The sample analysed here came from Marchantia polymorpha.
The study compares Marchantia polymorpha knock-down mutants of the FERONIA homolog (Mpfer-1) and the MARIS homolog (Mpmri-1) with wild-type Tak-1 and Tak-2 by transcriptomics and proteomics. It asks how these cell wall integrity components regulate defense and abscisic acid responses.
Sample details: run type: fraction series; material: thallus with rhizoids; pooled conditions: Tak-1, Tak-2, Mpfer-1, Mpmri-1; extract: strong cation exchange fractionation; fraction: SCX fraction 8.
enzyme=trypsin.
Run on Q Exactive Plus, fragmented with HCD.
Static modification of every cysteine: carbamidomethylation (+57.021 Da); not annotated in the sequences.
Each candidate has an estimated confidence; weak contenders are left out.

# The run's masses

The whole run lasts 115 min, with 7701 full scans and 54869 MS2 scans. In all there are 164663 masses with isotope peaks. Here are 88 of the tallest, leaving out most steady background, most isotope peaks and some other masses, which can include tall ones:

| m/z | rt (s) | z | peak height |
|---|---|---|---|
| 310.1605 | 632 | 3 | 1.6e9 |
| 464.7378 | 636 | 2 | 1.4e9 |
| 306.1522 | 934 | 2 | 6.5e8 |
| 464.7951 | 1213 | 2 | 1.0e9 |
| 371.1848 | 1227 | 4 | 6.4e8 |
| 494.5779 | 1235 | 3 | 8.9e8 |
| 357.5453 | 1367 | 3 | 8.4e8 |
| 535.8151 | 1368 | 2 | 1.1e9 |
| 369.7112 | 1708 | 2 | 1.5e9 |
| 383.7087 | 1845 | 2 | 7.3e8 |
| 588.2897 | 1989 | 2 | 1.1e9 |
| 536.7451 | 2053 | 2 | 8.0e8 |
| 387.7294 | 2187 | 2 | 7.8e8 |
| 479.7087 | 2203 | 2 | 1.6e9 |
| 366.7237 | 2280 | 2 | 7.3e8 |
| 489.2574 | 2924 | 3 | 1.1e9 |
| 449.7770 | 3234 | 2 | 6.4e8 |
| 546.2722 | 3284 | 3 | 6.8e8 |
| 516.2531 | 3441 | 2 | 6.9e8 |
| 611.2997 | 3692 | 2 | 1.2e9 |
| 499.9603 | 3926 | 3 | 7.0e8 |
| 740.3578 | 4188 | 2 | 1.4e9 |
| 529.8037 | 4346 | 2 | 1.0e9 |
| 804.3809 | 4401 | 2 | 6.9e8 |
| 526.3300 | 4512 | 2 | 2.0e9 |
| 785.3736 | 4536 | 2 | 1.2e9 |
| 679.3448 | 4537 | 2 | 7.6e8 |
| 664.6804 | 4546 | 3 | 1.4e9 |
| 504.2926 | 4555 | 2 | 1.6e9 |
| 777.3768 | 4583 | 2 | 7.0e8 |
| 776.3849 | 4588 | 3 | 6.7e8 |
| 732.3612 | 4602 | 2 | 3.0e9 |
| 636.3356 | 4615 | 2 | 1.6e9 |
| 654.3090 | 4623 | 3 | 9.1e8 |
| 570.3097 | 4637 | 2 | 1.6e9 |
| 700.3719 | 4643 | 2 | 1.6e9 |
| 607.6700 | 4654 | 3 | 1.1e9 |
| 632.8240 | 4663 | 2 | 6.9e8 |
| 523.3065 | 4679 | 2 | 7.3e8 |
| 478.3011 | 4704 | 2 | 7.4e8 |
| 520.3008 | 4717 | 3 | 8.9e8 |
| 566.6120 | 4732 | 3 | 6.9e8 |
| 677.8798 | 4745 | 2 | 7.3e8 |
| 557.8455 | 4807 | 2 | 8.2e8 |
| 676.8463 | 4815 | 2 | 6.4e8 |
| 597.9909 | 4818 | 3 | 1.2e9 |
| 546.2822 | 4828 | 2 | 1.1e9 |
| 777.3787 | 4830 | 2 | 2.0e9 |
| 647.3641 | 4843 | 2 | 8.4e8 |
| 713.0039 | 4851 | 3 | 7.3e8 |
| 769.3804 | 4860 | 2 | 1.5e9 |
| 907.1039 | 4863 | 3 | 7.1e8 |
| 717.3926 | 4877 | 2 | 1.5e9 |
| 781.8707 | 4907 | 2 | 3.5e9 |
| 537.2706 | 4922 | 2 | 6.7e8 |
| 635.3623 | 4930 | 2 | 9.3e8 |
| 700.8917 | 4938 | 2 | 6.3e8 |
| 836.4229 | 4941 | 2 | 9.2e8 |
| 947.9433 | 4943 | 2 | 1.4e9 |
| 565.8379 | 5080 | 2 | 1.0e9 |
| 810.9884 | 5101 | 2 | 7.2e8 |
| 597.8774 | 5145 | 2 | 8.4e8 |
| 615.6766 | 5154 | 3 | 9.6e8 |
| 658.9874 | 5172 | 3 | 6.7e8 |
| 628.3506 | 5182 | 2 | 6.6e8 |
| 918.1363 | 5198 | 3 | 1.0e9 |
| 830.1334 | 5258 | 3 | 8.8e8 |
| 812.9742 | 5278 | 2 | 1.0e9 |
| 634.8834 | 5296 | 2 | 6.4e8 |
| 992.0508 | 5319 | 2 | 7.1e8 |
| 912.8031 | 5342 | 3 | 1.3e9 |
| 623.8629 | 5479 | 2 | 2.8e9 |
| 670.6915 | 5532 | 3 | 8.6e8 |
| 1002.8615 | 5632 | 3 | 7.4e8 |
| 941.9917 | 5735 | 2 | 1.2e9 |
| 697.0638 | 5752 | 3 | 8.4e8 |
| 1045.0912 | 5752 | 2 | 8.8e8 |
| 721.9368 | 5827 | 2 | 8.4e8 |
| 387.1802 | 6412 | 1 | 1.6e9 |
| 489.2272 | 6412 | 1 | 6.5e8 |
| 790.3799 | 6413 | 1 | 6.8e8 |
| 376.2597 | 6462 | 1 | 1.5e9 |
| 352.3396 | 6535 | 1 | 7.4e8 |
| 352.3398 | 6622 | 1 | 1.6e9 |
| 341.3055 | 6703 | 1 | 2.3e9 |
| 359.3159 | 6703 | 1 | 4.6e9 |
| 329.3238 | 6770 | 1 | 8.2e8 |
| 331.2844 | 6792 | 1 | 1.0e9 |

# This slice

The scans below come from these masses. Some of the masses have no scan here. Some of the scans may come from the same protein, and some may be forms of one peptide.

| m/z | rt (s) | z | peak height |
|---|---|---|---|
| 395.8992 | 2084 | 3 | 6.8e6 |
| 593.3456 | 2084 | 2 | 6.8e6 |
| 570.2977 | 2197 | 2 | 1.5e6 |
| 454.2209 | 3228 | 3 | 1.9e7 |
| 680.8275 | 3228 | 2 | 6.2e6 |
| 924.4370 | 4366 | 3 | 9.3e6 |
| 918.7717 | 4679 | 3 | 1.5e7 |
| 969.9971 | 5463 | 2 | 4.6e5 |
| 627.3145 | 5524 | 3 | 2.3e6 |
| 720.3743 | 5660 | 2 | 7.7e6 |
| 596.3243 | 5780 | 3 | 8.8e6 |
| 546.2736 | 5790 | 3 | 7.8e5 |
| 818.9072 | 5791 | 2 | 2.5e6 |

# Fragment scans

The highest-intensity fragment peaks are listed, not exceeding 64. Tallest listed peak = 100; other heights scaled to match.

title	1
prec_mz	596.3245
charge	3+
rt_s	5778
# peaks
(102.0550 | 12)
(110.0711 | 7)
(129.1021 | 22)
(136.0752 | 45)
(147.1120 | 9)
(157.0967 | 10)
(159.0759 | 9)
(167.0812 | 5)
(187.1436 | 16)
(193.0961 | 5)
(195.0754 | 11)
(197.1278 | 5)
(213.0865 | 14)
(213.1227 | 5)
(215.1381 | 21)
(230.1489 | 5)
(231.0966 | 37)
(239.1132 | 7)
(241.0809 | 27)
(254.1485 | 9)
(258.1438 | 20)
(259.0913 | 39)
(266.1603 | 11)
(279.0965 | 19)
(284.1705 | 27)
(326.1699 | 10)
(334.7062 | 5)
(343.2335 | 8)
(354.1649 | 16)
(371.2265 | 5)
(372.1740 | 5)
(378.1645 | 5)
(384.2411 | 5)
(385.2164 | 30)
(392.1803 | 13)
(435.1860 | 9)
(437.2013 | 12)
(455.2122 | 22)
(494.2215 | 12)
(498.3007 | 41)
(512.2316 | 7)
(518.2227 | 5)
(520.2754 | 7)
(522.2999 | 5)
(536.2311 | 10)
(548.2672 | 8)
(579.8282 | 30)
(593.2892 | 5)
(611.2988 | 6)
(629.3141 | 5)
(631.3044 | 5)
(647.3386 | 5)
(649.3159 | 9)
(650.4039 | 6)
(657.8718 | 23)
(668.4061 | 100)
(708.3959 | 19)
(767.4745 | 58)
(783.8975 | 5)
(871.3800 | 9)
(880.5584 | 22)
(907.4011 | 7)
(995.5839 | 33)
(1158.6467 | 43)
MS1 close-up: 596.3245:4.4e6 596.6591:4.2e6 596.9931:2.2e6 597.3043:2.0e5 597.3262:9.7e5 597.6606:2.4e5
Ions assigned:
102.0550,a1
110.0711,immonium H
129.1021,y1-H2O
136.0752,immonium Y
147.1120,y1
157.0967,internal-GV
159.0759,internal-TG
187.1436,internal-LT-CO
197.1278,internal-LT-H2O
215.1381,internal-LT
231.0966,a2
239.1132,internal-TH
241.0809,b2-H2O
258.1438,internal-TGV
259.0913,b2
266.1603,y2-H2O
279.0965,internal-YD
284.1705,y2
334.7062,y6 2+
354.1649,b3-H2O
371.2265,internal-LTGV
372.1740,b3
378.1645,internal-VYD
384.2411,y7 2+
385.2164,y3
392.1803,internal-YDL
435.1860,internal-GVYD
455.2122,b4-H2O
498.3007,y4
512.2316,b5-H2O
579.8282,y10 2+
611.2988,b6-H2O
629.3141,b6
657.8718,y12 2+
668.4061,y6
708.3959,y13 2+
767.4745,y7
880.5584,y8
907.4011,b8
995.5839,y9
1158.6467,y10
Sequence: EELTGVYDLVAVLTHK
Probability: 99%
From: Ubiquitin carboxyl-terminal hydrolase (AXG93_4905s1260, A0A176VKY2)

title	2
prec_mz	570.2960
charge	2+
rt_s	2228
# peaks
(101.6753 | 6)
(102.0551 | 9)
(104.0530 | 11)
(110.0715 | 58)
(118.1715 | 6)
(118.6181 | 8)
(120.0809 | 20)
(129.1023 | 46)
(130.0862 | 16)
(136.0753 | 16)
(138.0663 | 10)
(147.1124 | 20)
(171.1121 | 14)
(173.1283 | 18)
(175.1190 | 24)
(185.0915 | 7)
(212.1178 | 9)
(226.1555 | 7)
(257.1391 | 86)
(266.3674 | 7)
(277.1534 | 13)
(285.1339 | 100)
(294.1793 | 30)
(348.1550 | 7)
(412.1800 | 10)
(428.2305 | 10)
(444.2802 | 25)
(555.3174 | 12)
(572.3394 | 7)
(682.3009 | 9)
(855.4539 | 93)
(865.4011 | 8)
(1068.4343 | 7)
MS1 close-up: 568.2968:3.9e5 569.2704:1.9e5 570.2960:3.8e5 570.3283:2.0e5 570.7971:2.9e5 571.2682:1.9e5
Ions assigned:
110.0715,immonium H
120.0809,immonium F
129.1023,y1-H2O
130.0862,y1-NH3
147.1124,y1
185.0915,internal-PS
257.1391,a2
285.1339,b2
412.1800,internal-PADQ
428.2305,y8 2+
444.2802,y4
555.3174,y5-NH3
572.3394,y5
855.4539,y8
Sequence: HFPADQPSIK
Probability: 85%
From: THUMP domain-containing protein (AXG93_2752s2300, A0A176VUW6)

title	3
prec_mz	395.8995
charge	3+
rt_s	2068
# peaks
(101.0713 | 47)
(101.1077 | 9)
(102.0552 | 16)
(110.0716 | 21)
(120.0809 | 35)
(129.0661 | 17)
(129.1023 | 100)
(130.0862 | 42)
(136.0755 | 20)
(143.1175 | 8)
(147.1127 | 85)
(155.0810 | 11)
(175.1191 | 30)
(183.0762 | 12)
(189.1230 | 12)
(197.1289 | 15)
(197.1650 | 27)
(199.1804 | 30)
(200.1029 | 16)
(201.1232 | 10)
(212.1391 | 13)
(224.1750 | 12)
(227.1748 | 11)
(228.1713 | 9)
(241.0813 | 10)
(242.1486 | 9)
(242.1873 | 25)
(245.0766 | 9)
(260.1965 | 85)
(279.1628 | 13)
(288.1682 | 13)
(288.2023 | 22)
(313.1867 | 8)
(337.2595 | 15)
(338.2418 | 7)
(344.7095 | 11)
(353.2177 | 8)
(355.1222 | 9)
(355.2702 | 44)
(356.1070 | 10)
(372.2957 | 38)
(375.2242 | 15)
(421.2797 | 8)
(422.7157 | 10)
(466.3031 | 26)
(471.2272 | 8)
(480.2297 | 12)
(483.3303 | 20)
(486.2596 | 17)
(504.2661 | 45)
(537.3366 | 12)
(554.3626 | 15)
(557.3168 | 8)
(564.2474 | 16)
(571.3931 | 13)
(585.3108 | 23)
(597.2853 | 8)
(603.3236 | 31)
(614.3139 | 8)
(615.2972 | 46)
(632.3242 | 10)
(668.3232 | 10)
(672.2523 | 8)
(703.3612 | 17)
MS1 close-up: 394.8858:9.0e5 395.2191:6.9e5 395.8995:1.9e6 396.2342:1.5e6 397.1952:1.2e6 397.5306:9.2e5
Ions assigned:
101.0713,immonium Q
101.1077,a1
102.0552,immonium E
129.1023,y1-H2O
130.0862,y1-NH3
147.1127,y1
199.1804,internal-LL-CO
200.1029,internal-QA
224.1750,b2-H2O
227.1748,internal-LL
242.1486,internal-LQ
242.1873,b2
245.0766,internal-ED
260.1965,y2
313.1867,internal-LQA
337.2595,b3-H2O
338.2418,b3-NH3
355.2702,b3
375.2242,y3
466.3031,b4-NH3
483.3303,b4
486.2596,y4-H2O
504.2661,y4
537.3366,b5-NH3
554.3626,b5
614.3139,y5-H2O
615.2972,y5-NH3
632.3242,y5
703.3612,y6
Sequence: KLLQAQEDIK
Probability: 99%
From: Ubiquitin carboxyl-terminal hydrolase (AXG93_4905s1260, A0A176VKY2)

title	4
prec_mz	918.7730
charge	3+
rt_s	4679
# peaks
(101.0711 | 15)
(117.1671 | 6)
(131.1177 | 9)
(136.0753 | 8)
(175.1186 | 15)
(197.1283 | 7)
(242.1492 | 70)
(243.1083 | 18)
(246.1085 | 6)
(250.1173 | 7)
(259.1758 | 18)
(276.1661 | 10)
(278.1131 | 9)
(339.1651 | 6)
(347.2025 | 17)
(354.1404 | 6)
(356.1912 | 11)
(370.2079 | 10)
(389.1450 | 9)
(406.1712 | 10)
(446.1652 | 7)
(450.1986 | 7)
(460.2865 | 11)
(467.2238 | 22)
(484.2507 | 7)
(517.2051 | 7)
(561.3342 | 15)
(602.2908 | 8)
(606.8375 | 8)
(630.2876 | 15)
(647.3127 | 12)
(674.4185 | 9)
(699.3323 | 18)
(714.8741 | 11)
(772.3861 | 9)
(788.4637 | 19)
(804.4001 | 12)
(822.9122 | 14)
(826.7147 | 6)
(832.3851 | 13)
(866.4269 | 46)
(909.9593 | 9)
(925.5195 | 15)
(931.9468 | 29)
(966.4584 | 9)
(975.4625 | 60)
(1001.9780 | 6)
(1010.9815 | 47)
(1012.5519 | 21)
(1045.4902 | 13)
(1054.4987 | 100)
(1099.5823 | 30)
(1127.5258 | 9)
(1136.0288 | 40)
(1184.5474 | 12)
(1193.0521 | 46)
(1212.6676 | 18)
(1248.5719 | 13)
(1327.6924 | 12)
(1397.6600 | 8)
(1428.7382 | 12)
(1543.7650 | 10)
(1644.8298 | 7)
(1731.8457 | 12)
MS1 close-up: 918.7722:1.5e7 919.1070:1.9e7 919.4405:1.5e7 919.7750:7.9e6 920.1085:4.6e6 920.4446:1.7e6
Ions assigned:
101.0711,a2
136.0753,immonium Y
175.1186,y1
242.1492,b3
243.1083,internal-QN
246.1085,internal-SAS
250.1173,internal-NY-CO
276.1661,y2
278.1131,internal-NY
347.2025,y3
356.1912,internal-LQN
370.2079,b4
406.1712,internal-QNY
460.2865,y4
467.2238,b5-NH3
484.2507,b5
561.3342,y5
606.8375,y11 2+
630.2876,b6-NH3
647.3127,b6
674.4185,y6
714.8741,y13 2+
772.3861,y14 2+
788.4637,y7
822.9122,y15 2+
866.4269,y16 2+
925.5195,y8
931.9468,y17 2+
966.4584,y18-H2O 2+
975.4625,y18 2+
1001.9780,y19-H2O 2+
1010.9815,y19 2+
1012.5519,y9
1045.4902,y20-H2O 2+
1054.4987,y20 2+
1099.5823,y10
1127.5258,y21-NH3 2+
1136.0288,y21 2+
1184.5474,y22-NH3 2+
1193.0521,y22 2+
1212.6676,y11
1248.5719,y23-NH3 2+
1327.6924,y12
1428.7382,y13
1543.7650,y14
1731.8457,y16
Sequence: GALQNYSASMSTDTDLSSHNLTLATR
Probability: 99%
From: Ubiquitin carboxyl-terminal hydrolase (AXG93_4905s1260, A0A176VKY2)

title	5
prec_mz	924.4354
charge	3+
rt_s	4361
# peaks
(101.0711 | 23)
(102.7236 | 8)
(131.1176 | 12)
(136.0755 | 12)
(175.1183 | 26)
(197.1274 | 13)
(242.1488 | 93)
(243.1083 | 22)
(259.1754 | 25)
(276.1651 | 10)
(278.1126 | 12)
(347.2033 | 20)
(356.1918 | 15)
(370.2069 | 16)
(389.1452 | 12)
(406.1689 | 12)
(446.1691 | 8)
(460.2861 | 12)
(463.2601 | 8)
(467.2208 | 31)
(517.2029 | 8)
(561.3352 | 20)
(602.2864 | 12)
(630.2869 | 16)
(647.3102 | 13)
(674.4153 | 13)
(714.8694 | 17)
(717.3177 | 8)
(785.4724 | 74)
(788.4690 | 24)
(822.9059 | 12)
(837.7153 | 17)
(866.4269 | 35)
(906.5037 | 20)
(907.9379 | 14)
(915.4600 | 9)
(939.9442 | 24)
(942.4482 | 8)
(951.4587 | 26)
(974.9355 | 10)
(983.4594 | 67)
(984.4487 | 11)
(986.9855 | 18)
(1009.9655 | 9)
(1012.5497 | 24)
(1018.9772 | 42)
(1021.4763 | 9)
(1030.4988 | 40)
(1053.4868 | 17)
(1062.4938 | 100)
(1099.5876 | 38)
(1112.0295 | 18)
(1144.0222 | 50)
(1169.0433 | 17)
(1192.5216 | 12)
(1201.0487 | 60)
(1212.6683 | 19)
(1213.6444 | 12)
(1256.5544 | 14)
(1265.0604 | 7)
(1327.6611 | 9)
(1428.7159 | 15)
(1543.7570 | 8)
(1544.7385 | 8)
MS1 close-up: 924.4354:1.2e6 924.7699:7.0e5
Ions assigned:
101.0711,a2
136.0755,immonium Y
175.1183,y1
242.1488,b3
243.1083,internal-QN
276.1651,y2
278.1126,internal-NY
347.2033,y3
356.1918,internal-LQN
370.2069,b4
406.1689,internal-QNY
460.2861,y4
463.2601,y8 2+
467.2208,b5-NH3
561.3352,y5
630.2869,b6-NH3
647.3102,b6
674.4153,y6
714.8694,y13 2+
717.3177,b7-NH3
788.4690,y7
822.9059,y15 2+
866.4269,y16 2+
907.9379,y17-CH4SO 2+
939.9442,y17 2+
951.4587,y18-CH4SO 2+
974.9355,y18-NH3 2+
983.4594,y18 2+
1009.9655,y19-H2O 2+
1012.5497,y9
1018.9772,y19 2+
1030.4988,y20-CH4SO 2+
1053.4868,y20-H2O 2+
1062.4938,y20 2+
1099.5876,y10
1112.0295,y21-CH4SO 2+
1144.0222,y21 2+
1169.0433,y22-CH4SO 2+
1192.5216,y22-NH3 2+
1201.0487,y22 2+
1212.6683,y11
1256.5544,y23-NH3 2+
1265.0604,y23 2+
1543.7570,y14
Sequence: GALQNYSASM[+15.9949]STDTDLSSHNLTLATR with an M+1 precursor
Probability: 99%
From: Ubiquitin carboxyl-terminal hydrolase (AXG93_4905s1260, A0A176VKY2)

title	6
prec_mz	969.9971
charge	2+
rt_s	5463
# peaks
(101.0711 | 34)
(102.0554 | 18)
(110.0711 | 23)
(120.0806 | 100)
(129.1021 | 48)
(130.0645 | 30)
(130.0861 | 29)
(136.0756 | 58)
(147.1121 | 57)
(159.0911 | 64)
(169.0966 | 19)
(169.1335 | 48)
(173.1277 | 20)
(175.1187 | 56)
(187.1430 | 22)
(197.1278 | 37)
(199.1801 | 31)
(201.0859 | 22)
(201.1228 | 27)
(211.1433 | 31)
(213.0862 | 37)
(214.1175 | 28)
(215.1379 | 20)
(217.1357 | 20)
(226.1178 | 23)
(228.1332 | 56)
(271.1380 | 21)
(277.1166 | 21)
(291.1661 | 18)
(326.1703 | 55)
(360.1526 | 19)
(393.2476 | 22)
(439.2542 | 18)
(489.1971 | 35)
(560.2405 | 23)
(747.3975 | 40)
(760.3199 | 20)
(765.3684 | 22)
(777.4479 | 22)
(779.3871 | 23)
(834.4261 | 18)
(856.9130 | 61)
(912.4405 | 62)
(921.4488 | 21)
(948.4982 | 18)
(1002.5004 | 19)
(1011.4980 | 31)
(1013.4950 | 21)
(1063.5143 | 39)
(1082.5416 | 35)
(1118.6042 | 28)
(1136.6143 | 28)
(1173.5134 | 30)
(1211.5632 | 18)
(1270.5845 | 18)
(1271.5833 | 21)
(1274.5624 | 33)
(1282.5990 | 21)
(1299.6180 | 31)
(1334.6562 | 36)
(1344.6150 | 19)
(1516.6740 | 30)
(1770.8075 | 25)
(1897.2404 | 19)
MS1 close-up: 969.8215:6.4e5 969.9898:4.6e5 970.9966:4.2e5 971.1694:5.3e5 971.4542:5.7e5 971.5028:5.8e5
Ions assigned:
102.0554,immonium E
129.1021,y1-H2O
130.0861,y1-NH3
136.0756,immonium Y
147.1121,y1
199.1801,a2
779.3871,y7
856.9130,y15 2+
1013.4950,y9
1173.5134,y10
1274.5624,y11
1516.6740,y13
Sequence: LLPVELTCYASTAEMLK
Probability: 90%
From: THUMP domain-containing protein (AXG93_2752s2300, A0A176VUW6)

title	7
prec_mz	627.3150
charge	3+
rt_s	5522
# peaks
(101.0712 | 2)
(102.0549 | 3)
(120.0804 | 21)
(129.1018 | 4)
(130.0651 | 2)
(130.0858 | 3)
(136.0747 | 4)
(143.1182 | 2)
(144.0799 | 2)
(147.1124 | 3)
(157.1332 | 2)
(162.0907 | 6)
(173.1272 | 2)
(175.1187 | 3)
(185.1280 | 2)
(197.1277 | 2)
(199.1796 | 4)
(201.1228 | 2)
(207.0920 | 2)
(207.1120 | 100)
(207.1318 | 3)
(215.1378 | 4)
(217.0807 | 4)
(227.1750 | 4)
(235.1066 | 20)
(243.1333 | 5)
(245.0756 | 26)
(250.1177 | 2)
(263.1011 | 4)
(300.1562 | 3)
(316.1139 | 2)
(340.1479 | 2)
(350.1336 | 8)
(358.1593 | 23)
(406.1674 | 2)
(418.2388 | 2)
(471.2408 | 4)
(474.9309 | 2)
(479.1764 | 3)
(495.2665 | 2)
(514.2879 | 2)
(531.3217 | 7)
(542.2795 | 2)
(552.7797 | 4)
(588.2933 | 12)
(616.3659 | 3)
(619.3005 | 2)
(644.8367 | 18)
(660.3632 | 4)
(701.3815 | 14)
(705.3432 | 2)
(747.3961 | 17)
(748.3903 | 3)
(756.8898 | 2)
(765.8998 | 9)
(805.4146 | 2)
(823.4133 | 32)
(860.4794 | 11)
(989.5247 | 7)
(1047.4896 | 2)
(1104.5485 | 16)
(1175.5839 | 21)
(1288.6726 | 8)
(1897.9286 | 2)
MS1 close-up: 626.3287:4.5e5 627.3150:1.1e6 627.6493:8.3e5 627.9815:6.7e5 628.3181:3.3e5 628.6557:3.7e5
Ions assigned:
102.0549,immonium E
120.0804,immonium F
129.1018,y1-H2O
130.0858,y1-NH3
147.1124,y1
157.1332,internal-LA-CO
173.1272,internal-LS-CO
185.1280,internal-LA
199.1796,internal-LL-CO
201.1228,internal-LS
207.1120,a2
215.1378,internal-EL-CO
217.0807,internal-SE
227.1750,internal-LL
235.1066,b2
243.1333,internal-EL
245.0756,internal-DE
263.1011,internal-FD
300.1562,internal-LAD
316.1139,internal-ADE
340.1479,internal-DEL-H2O
350.1336,b3
358.1593,internal-DEL
418.2388,y3
471.2408,internal-DELL
479.1764,b4
495.2665,y8 2+
531.3217,y4
552.7797,y9 2+
588.2933,y10 2+
644.8367,y11 2+
660.3632,y5
701.3815,y12 2+
705.3432,b6
747.3961,y6
756.8898,y13-H2O 2+
765.8998,y13 2+
823.4133,y14 2+
860.4794,y7
989.5247,y8
1104.5485,y9
1175.5839,y10
1288.6726,y11
Sequence: SFDELLADELSELRDK
Probability: 99%
From: THUMP domain-containing protein (AXG93_2752s2300, A0A176VUW6)

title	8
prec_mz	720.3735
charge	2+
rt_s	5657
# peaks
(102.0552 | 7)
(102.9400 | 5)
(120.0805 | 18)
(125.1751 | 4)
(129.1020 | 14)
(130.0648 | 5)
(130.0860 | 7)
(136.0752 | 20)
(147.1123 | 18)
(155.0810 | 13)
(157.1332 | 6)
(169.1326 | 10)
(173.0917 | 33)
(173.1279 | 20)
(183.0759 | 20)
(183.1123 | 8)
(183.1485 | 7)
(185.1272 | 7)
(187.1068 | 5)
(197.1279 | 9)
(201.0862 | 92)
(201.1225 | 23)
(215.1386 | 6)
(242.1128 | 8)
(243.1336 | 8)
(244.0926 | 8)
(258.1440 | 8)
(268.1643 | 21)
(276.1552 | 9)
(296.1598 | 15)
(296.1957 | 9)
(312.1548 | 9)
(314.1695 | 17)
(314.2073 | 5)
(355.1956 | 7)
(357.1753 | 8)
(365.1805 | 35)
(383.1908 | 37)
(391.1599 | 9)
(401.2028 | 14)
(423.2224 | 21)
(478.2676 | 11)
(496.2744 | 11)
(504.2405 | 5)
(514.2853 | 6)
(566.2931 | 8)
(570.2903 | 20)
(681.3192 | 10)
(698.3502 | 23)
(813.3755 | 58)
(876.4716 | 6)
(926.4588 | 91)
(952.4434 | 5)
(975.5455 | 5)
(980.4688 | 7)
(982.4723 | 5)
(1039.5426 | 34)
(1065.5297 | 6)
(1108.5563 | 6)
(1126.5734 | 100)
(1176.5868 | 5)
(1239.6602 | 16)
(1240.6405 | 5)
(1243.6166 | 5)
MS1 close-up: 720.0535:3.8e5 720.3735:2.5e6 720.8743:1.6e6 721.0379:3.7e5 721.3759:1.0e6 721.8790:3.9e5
Ions assigned:
102.0552,a1
120.0805,immonium F
129.1020,y1-H2O
130.0860,y1-NH3
147.1123,y1
157.1332,internal-AI-CO
173.0917,a2
173.1279,internal-IS-CO
183.0759,b2-H2O
183.1123,internal-IS-H2O
185.1272,internal-AI
201.0862,b2
201.1225,internal-IS
244.0926,internal-DQ
258.1440,y2-H2O
276.1552,y2
296.1598,b3-H2O
296.1957,internal-ISL-H2O
314.1695,b3
314.2073,internal-ISL
357.1753,internal-LDQ
383.1908,b4-H2O
391.1599,internal-DQF
401.2028,b4
423.2224,y3
496.2744,b5-H2O
504.2405,internal-LDQF
514.2853,b5
570.2903,y4
681.3192,y5-NH3
698.3502,y5
813.3755,y6
926.4588,y7
1039.5426,y8
1108.5563,y9-H2O
1126.5734,y9
1239.6602,y10
Sequence: EAISLLDQFFEK
Probability: 99%
From: THUMP domain-containing protein (AXG93_2752s2300, A0A176VUW6)

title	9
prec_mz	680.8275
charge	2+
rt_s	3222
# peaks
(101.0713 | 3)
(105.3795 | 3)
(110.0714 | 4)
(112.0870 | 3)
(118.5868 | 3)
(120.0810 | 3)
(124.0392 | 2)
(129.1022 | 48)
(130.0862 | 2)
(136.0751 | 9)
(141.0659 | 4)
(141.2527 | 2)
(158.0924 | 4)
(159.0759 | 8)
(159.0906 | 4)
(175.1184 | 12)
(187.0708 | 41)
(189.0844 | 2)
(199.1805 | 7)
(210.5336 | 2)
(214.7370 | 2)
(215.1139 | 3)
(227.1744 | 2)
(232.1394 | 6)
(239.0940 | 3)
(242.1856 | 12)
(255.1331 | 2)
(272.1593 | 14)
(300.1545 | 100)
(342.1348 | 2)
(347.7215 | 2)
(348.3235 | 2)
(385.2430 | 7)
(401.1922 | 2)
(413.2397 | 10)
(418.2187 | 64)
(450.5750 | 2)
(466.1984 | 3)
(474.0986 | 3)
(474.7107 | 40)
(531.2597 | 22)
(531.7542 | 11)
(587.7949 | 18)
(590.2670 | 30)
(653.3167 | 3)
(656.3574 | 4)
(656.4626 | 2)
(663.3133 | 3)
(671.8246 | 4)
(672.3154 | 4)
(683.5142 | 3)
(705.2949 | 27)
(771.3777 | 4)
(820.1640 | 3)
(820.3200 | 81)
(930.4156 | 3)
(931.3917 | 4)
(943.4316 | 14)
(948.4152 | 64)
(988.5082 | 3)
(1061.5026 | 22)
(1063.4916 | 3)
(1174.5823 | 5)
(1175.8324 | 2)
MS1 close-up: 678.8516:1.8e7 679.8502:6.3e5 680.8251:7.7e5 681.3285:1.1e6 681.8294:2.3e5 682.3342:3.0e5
Ions assigned:
112.0870,immonium R-NH3
158.0924,y1-NH3
159.0759,a2
159.0906,immonium W
175.1184,y1
187.0708,b2
199.1805,internal-LL-CO
215.1139,y2-NH3
227.1744,internal-LL
232.1394,y2
242.1856,internal-LK
272.1593,a3
300.1545,b3
385.2430,a4
401.1922,y3-NH3
413.2397,b4
418.2187,y3
466.1984,y8-NH3 2+
474.7107,y8 2+
587.7949,y10 2+
590.2670,y5
656.3574,b6
671.8246,parent-H2O 2+
672.3154,parent-NH3 2+
705.2949,y6
820.3200,y7
931.3917,y8-NH3
943.4316,b9
948.4152,y8
1061.5026,y9
1174.5823,y10
Sequence: GELLKDDGDWGR
Probability: 99%
From: Ubiquitin carboxyl-terminal hydrolase (AXG93_4905s1260, A0A176VKY2)

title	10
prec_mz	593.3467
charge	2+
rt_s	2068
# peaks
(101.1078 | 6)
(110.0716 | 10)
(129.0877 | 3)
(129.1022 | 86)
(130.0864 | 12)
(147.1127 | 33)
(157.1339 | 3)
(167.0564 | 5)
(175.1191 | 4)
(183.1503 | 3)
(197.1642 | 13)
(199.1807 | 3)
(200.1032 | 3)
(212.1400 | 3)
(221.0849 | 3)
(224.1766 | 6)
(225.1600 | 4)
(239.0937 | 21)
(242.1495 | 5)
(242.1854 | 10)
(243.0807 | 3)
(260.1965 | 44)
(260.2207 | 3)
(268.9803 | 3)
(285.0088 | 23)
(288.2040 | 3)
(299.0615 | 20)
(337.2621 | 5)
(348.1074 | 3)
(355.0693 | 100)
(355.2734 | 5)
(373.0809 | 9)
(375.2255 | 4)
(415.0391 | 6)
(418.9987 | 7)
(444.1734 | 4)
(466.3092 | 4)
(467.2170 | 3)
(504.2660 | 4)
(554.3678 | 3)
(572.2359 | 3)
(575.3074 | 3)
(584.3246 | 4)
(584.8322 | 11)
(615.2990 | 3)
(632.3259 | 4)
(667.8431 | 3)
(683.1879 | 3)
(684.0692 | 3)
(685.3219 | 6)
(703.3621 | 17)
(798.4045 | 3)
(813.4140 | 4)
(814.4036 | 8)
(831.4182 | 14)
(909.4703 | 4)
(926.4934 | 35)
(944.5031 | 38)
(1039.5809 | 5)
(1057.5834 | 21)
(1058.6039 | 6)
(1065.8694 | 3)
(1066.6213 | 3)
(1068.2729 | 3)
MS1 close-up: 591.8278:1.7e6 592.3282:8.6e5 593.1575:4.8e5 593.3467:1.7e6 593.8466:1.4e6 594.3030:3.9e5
Same neutral mass as scan 3, in a different charge state and at about the same time. Recurring here: scan 3's b3, b5, y1, y2, y3, y4, y5 and y6.
Ions assigned:
101.1078,a1
129.1022,y1-H2O
130.0864,y1-NH3
147.1127,y1
200.1032,internal-QA
224.1766,b2-H2O
225.1600,b2-NH3
242.1495,internal-LQ
242.1854,b2
260.1965,y2
337.2621,b3-H2O
355.2734,b3
375.2255,y3
444.1734,internal-AQED
466.3092,b4-NH3
504.2660,y4
554.3678,b5
584.8322,parent-NH3 2+
615.2990,y5-NH3
632.3259,y5
703.3621,y6
813.4140,y7-H2O
814.4036,y7-NH3
831.4182,y7
909.4703,b8-NH3
926.4934,b8
944.5031,y8
1039.5809,b9
1057.5834,y9
Sequence: KLLQAQEDIK
Probability: 99%
From: Ubiquitin carboxyl-terminal hydrolase (AXG93_4905s1260, A0A176VKY2)

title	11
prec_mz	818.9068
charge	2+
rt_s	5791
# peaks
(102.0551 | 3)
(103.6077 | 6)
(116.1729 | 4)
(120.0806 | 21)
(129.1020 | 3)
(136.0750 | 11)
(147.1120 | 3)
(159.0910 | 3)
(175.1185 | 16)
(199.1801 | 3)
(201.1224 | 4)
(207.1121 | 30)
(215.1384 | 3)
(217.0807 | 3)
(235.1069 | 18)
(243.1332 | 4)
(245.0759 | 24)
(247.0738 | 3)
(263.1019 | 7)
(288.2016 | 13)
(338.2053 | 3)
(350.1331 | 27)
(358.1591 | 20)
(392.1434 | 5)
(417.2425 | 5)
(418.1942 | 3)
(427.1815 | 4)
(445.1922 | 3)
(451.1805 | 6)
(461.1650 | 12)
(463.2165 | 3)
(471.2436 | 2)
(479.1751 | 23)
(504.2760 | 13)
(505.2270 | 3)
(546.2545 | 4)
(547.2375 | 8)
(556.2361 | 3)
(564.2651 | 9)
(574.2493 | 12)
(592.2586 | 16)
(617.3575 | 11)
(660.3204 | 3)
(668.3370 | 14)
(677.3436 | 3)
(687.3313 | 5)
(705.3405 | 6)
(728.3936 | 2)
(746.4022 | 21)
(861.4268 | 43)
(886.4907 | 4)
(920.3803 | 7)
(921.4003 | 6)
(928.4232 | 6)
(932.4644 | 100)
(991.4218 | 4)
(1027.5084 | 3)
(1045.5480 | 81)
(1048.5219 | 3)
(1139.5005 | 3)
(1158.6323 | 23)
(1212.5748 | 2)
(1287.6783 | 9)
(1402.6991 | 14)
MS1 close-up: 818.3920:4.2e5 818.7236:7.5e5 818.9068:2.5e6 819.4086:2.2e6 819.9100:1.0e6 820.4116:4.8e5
Compared with scan 7, the neutral mass is about 243.12 Da lighter. Recurring here: scan 7's b2, b3, b4 and b6. Moved by the same mass: scan 7's y3 to 175.1185 (y1 here), y4 to 288.2016 (y2 here), y5 to 417.2425 (y3 here), y6 to 504.2760 (y4 here), y7 to 617.3575 (y5 here).
Ions assigned:
102.0551,immonium E
120.0806,immonium F
175.1185,y1
201.1224,internal-LS
207.1121,a2
215.1384,internal-EL-CO
217.0807,internal-SE
235.1069,b2
243.1332,internal-EL
245.0759,internal-DE
263.1019,internal-FD
288.2016,y2
350.1331,b3
358.1591,internal-DEL
392.1434,internal-FDE
417.2425,y3
445.1922,internal-DELS
451.1805,a4
461.1650,b4-H2O
471.2436,internal-DELL
479.1751,b4
504.2760,y4
505.2270,internal-FDEL
564.2651,a5
574.2493,b5-H2O
592.2586,b5
617.3575,y5
677.3436,a6
687.3313,b6-H2O
705.3405,b6
728.3936,y6-H2O
746.4022,y6
861.4268,y7
932.4644,y8
1045.5480,y9
1158.6323,y10
1287.6783,y11
1402.6991,y12
Sequence: SFDELLADELSELR
Probability: 99%
From: THUMP domain-containing protein (AXG93_2752s2300, A0A176VUW6)

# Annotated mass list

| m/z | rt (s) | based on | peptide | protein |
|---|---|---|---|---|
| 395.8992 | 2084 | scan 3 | KLLQAQEDIK | Ubiquitin carboxyl-terminal hydrolase (A0A176VKY2) |
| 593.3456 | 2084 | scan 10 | KLLQAQEDIK | Ubiquitin carboxyl-terminal hydrolase (A0A176VKY2) |
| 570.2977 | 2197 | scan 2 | HFPADQPSIK | THUMP domain-containing protein (A0A176VUW6) |
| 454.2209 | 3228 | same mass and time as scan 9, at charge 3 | GELLKDDGDWGR | Ubiquitin carboxyl-terminal hydrolase (A0A176VKY2) |
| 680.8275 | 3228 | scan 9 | GELLKDDGDWGR | Ubiquitin carboxyl-terminal hydrolase (A0A176VKY2) |
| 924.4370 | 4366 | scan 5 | GALQNYSASM[+15.9949]STDTDLSSHNLTLATR with an M+1 precursor | Ubiquitin carboxyl-terminal hydrolase (A0A176VKY2) |
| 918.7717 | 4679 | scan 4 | GALQNYSASMSTDTDLSSHNLTLATR | Ubiquitin carboxyl-terminal hydrolase (A0A176VKY2) |
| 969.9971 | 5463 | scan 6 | LLPVELTCYASTAEMLK | THUMP domain-containing protein (A0A176VUW6) |
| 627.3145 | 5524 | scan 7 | SFDELLADELSELRDK | THUMP domain-containing protein (A0A176VUW6) |
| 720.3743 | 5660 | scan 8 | EAISLLDQFFEK | THUMP domain-containing protein (A0A176VUW6) |
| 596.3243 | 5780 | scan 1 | EELTGVYDLVAVLTHK | Ubiquitin carboxyl-terminal hydrolase (A0A176VKY2) |
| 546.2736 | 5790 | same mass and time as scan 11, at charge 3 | SFDELLADELSELR | THUMP domain-containing protein (A0A176VUW6) |
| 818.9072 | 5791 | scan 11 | SFDELLADELSELR | THUMP domain-containing protein (A0A176VUW6) |

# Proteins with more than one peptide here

- Scans 1, 3, 4, 5, 9 and 10: 4 peptides of Ubiquitin carboxyl-terminal hydrolase (AXG93_4905s1260, A0A176VKY2). These scans cover residues 48-59, 131-156, 354-363 and 398-413 of its 508 residues.
- Scans 2, 6, 7, 8 and 11: 5 peptides of THUMP domain-containing protein (AXG93_2752s2300, A0A176VUW6). These scans cover residues 53-64, 190-205, 262-278 and 287-296 of its 397 residues.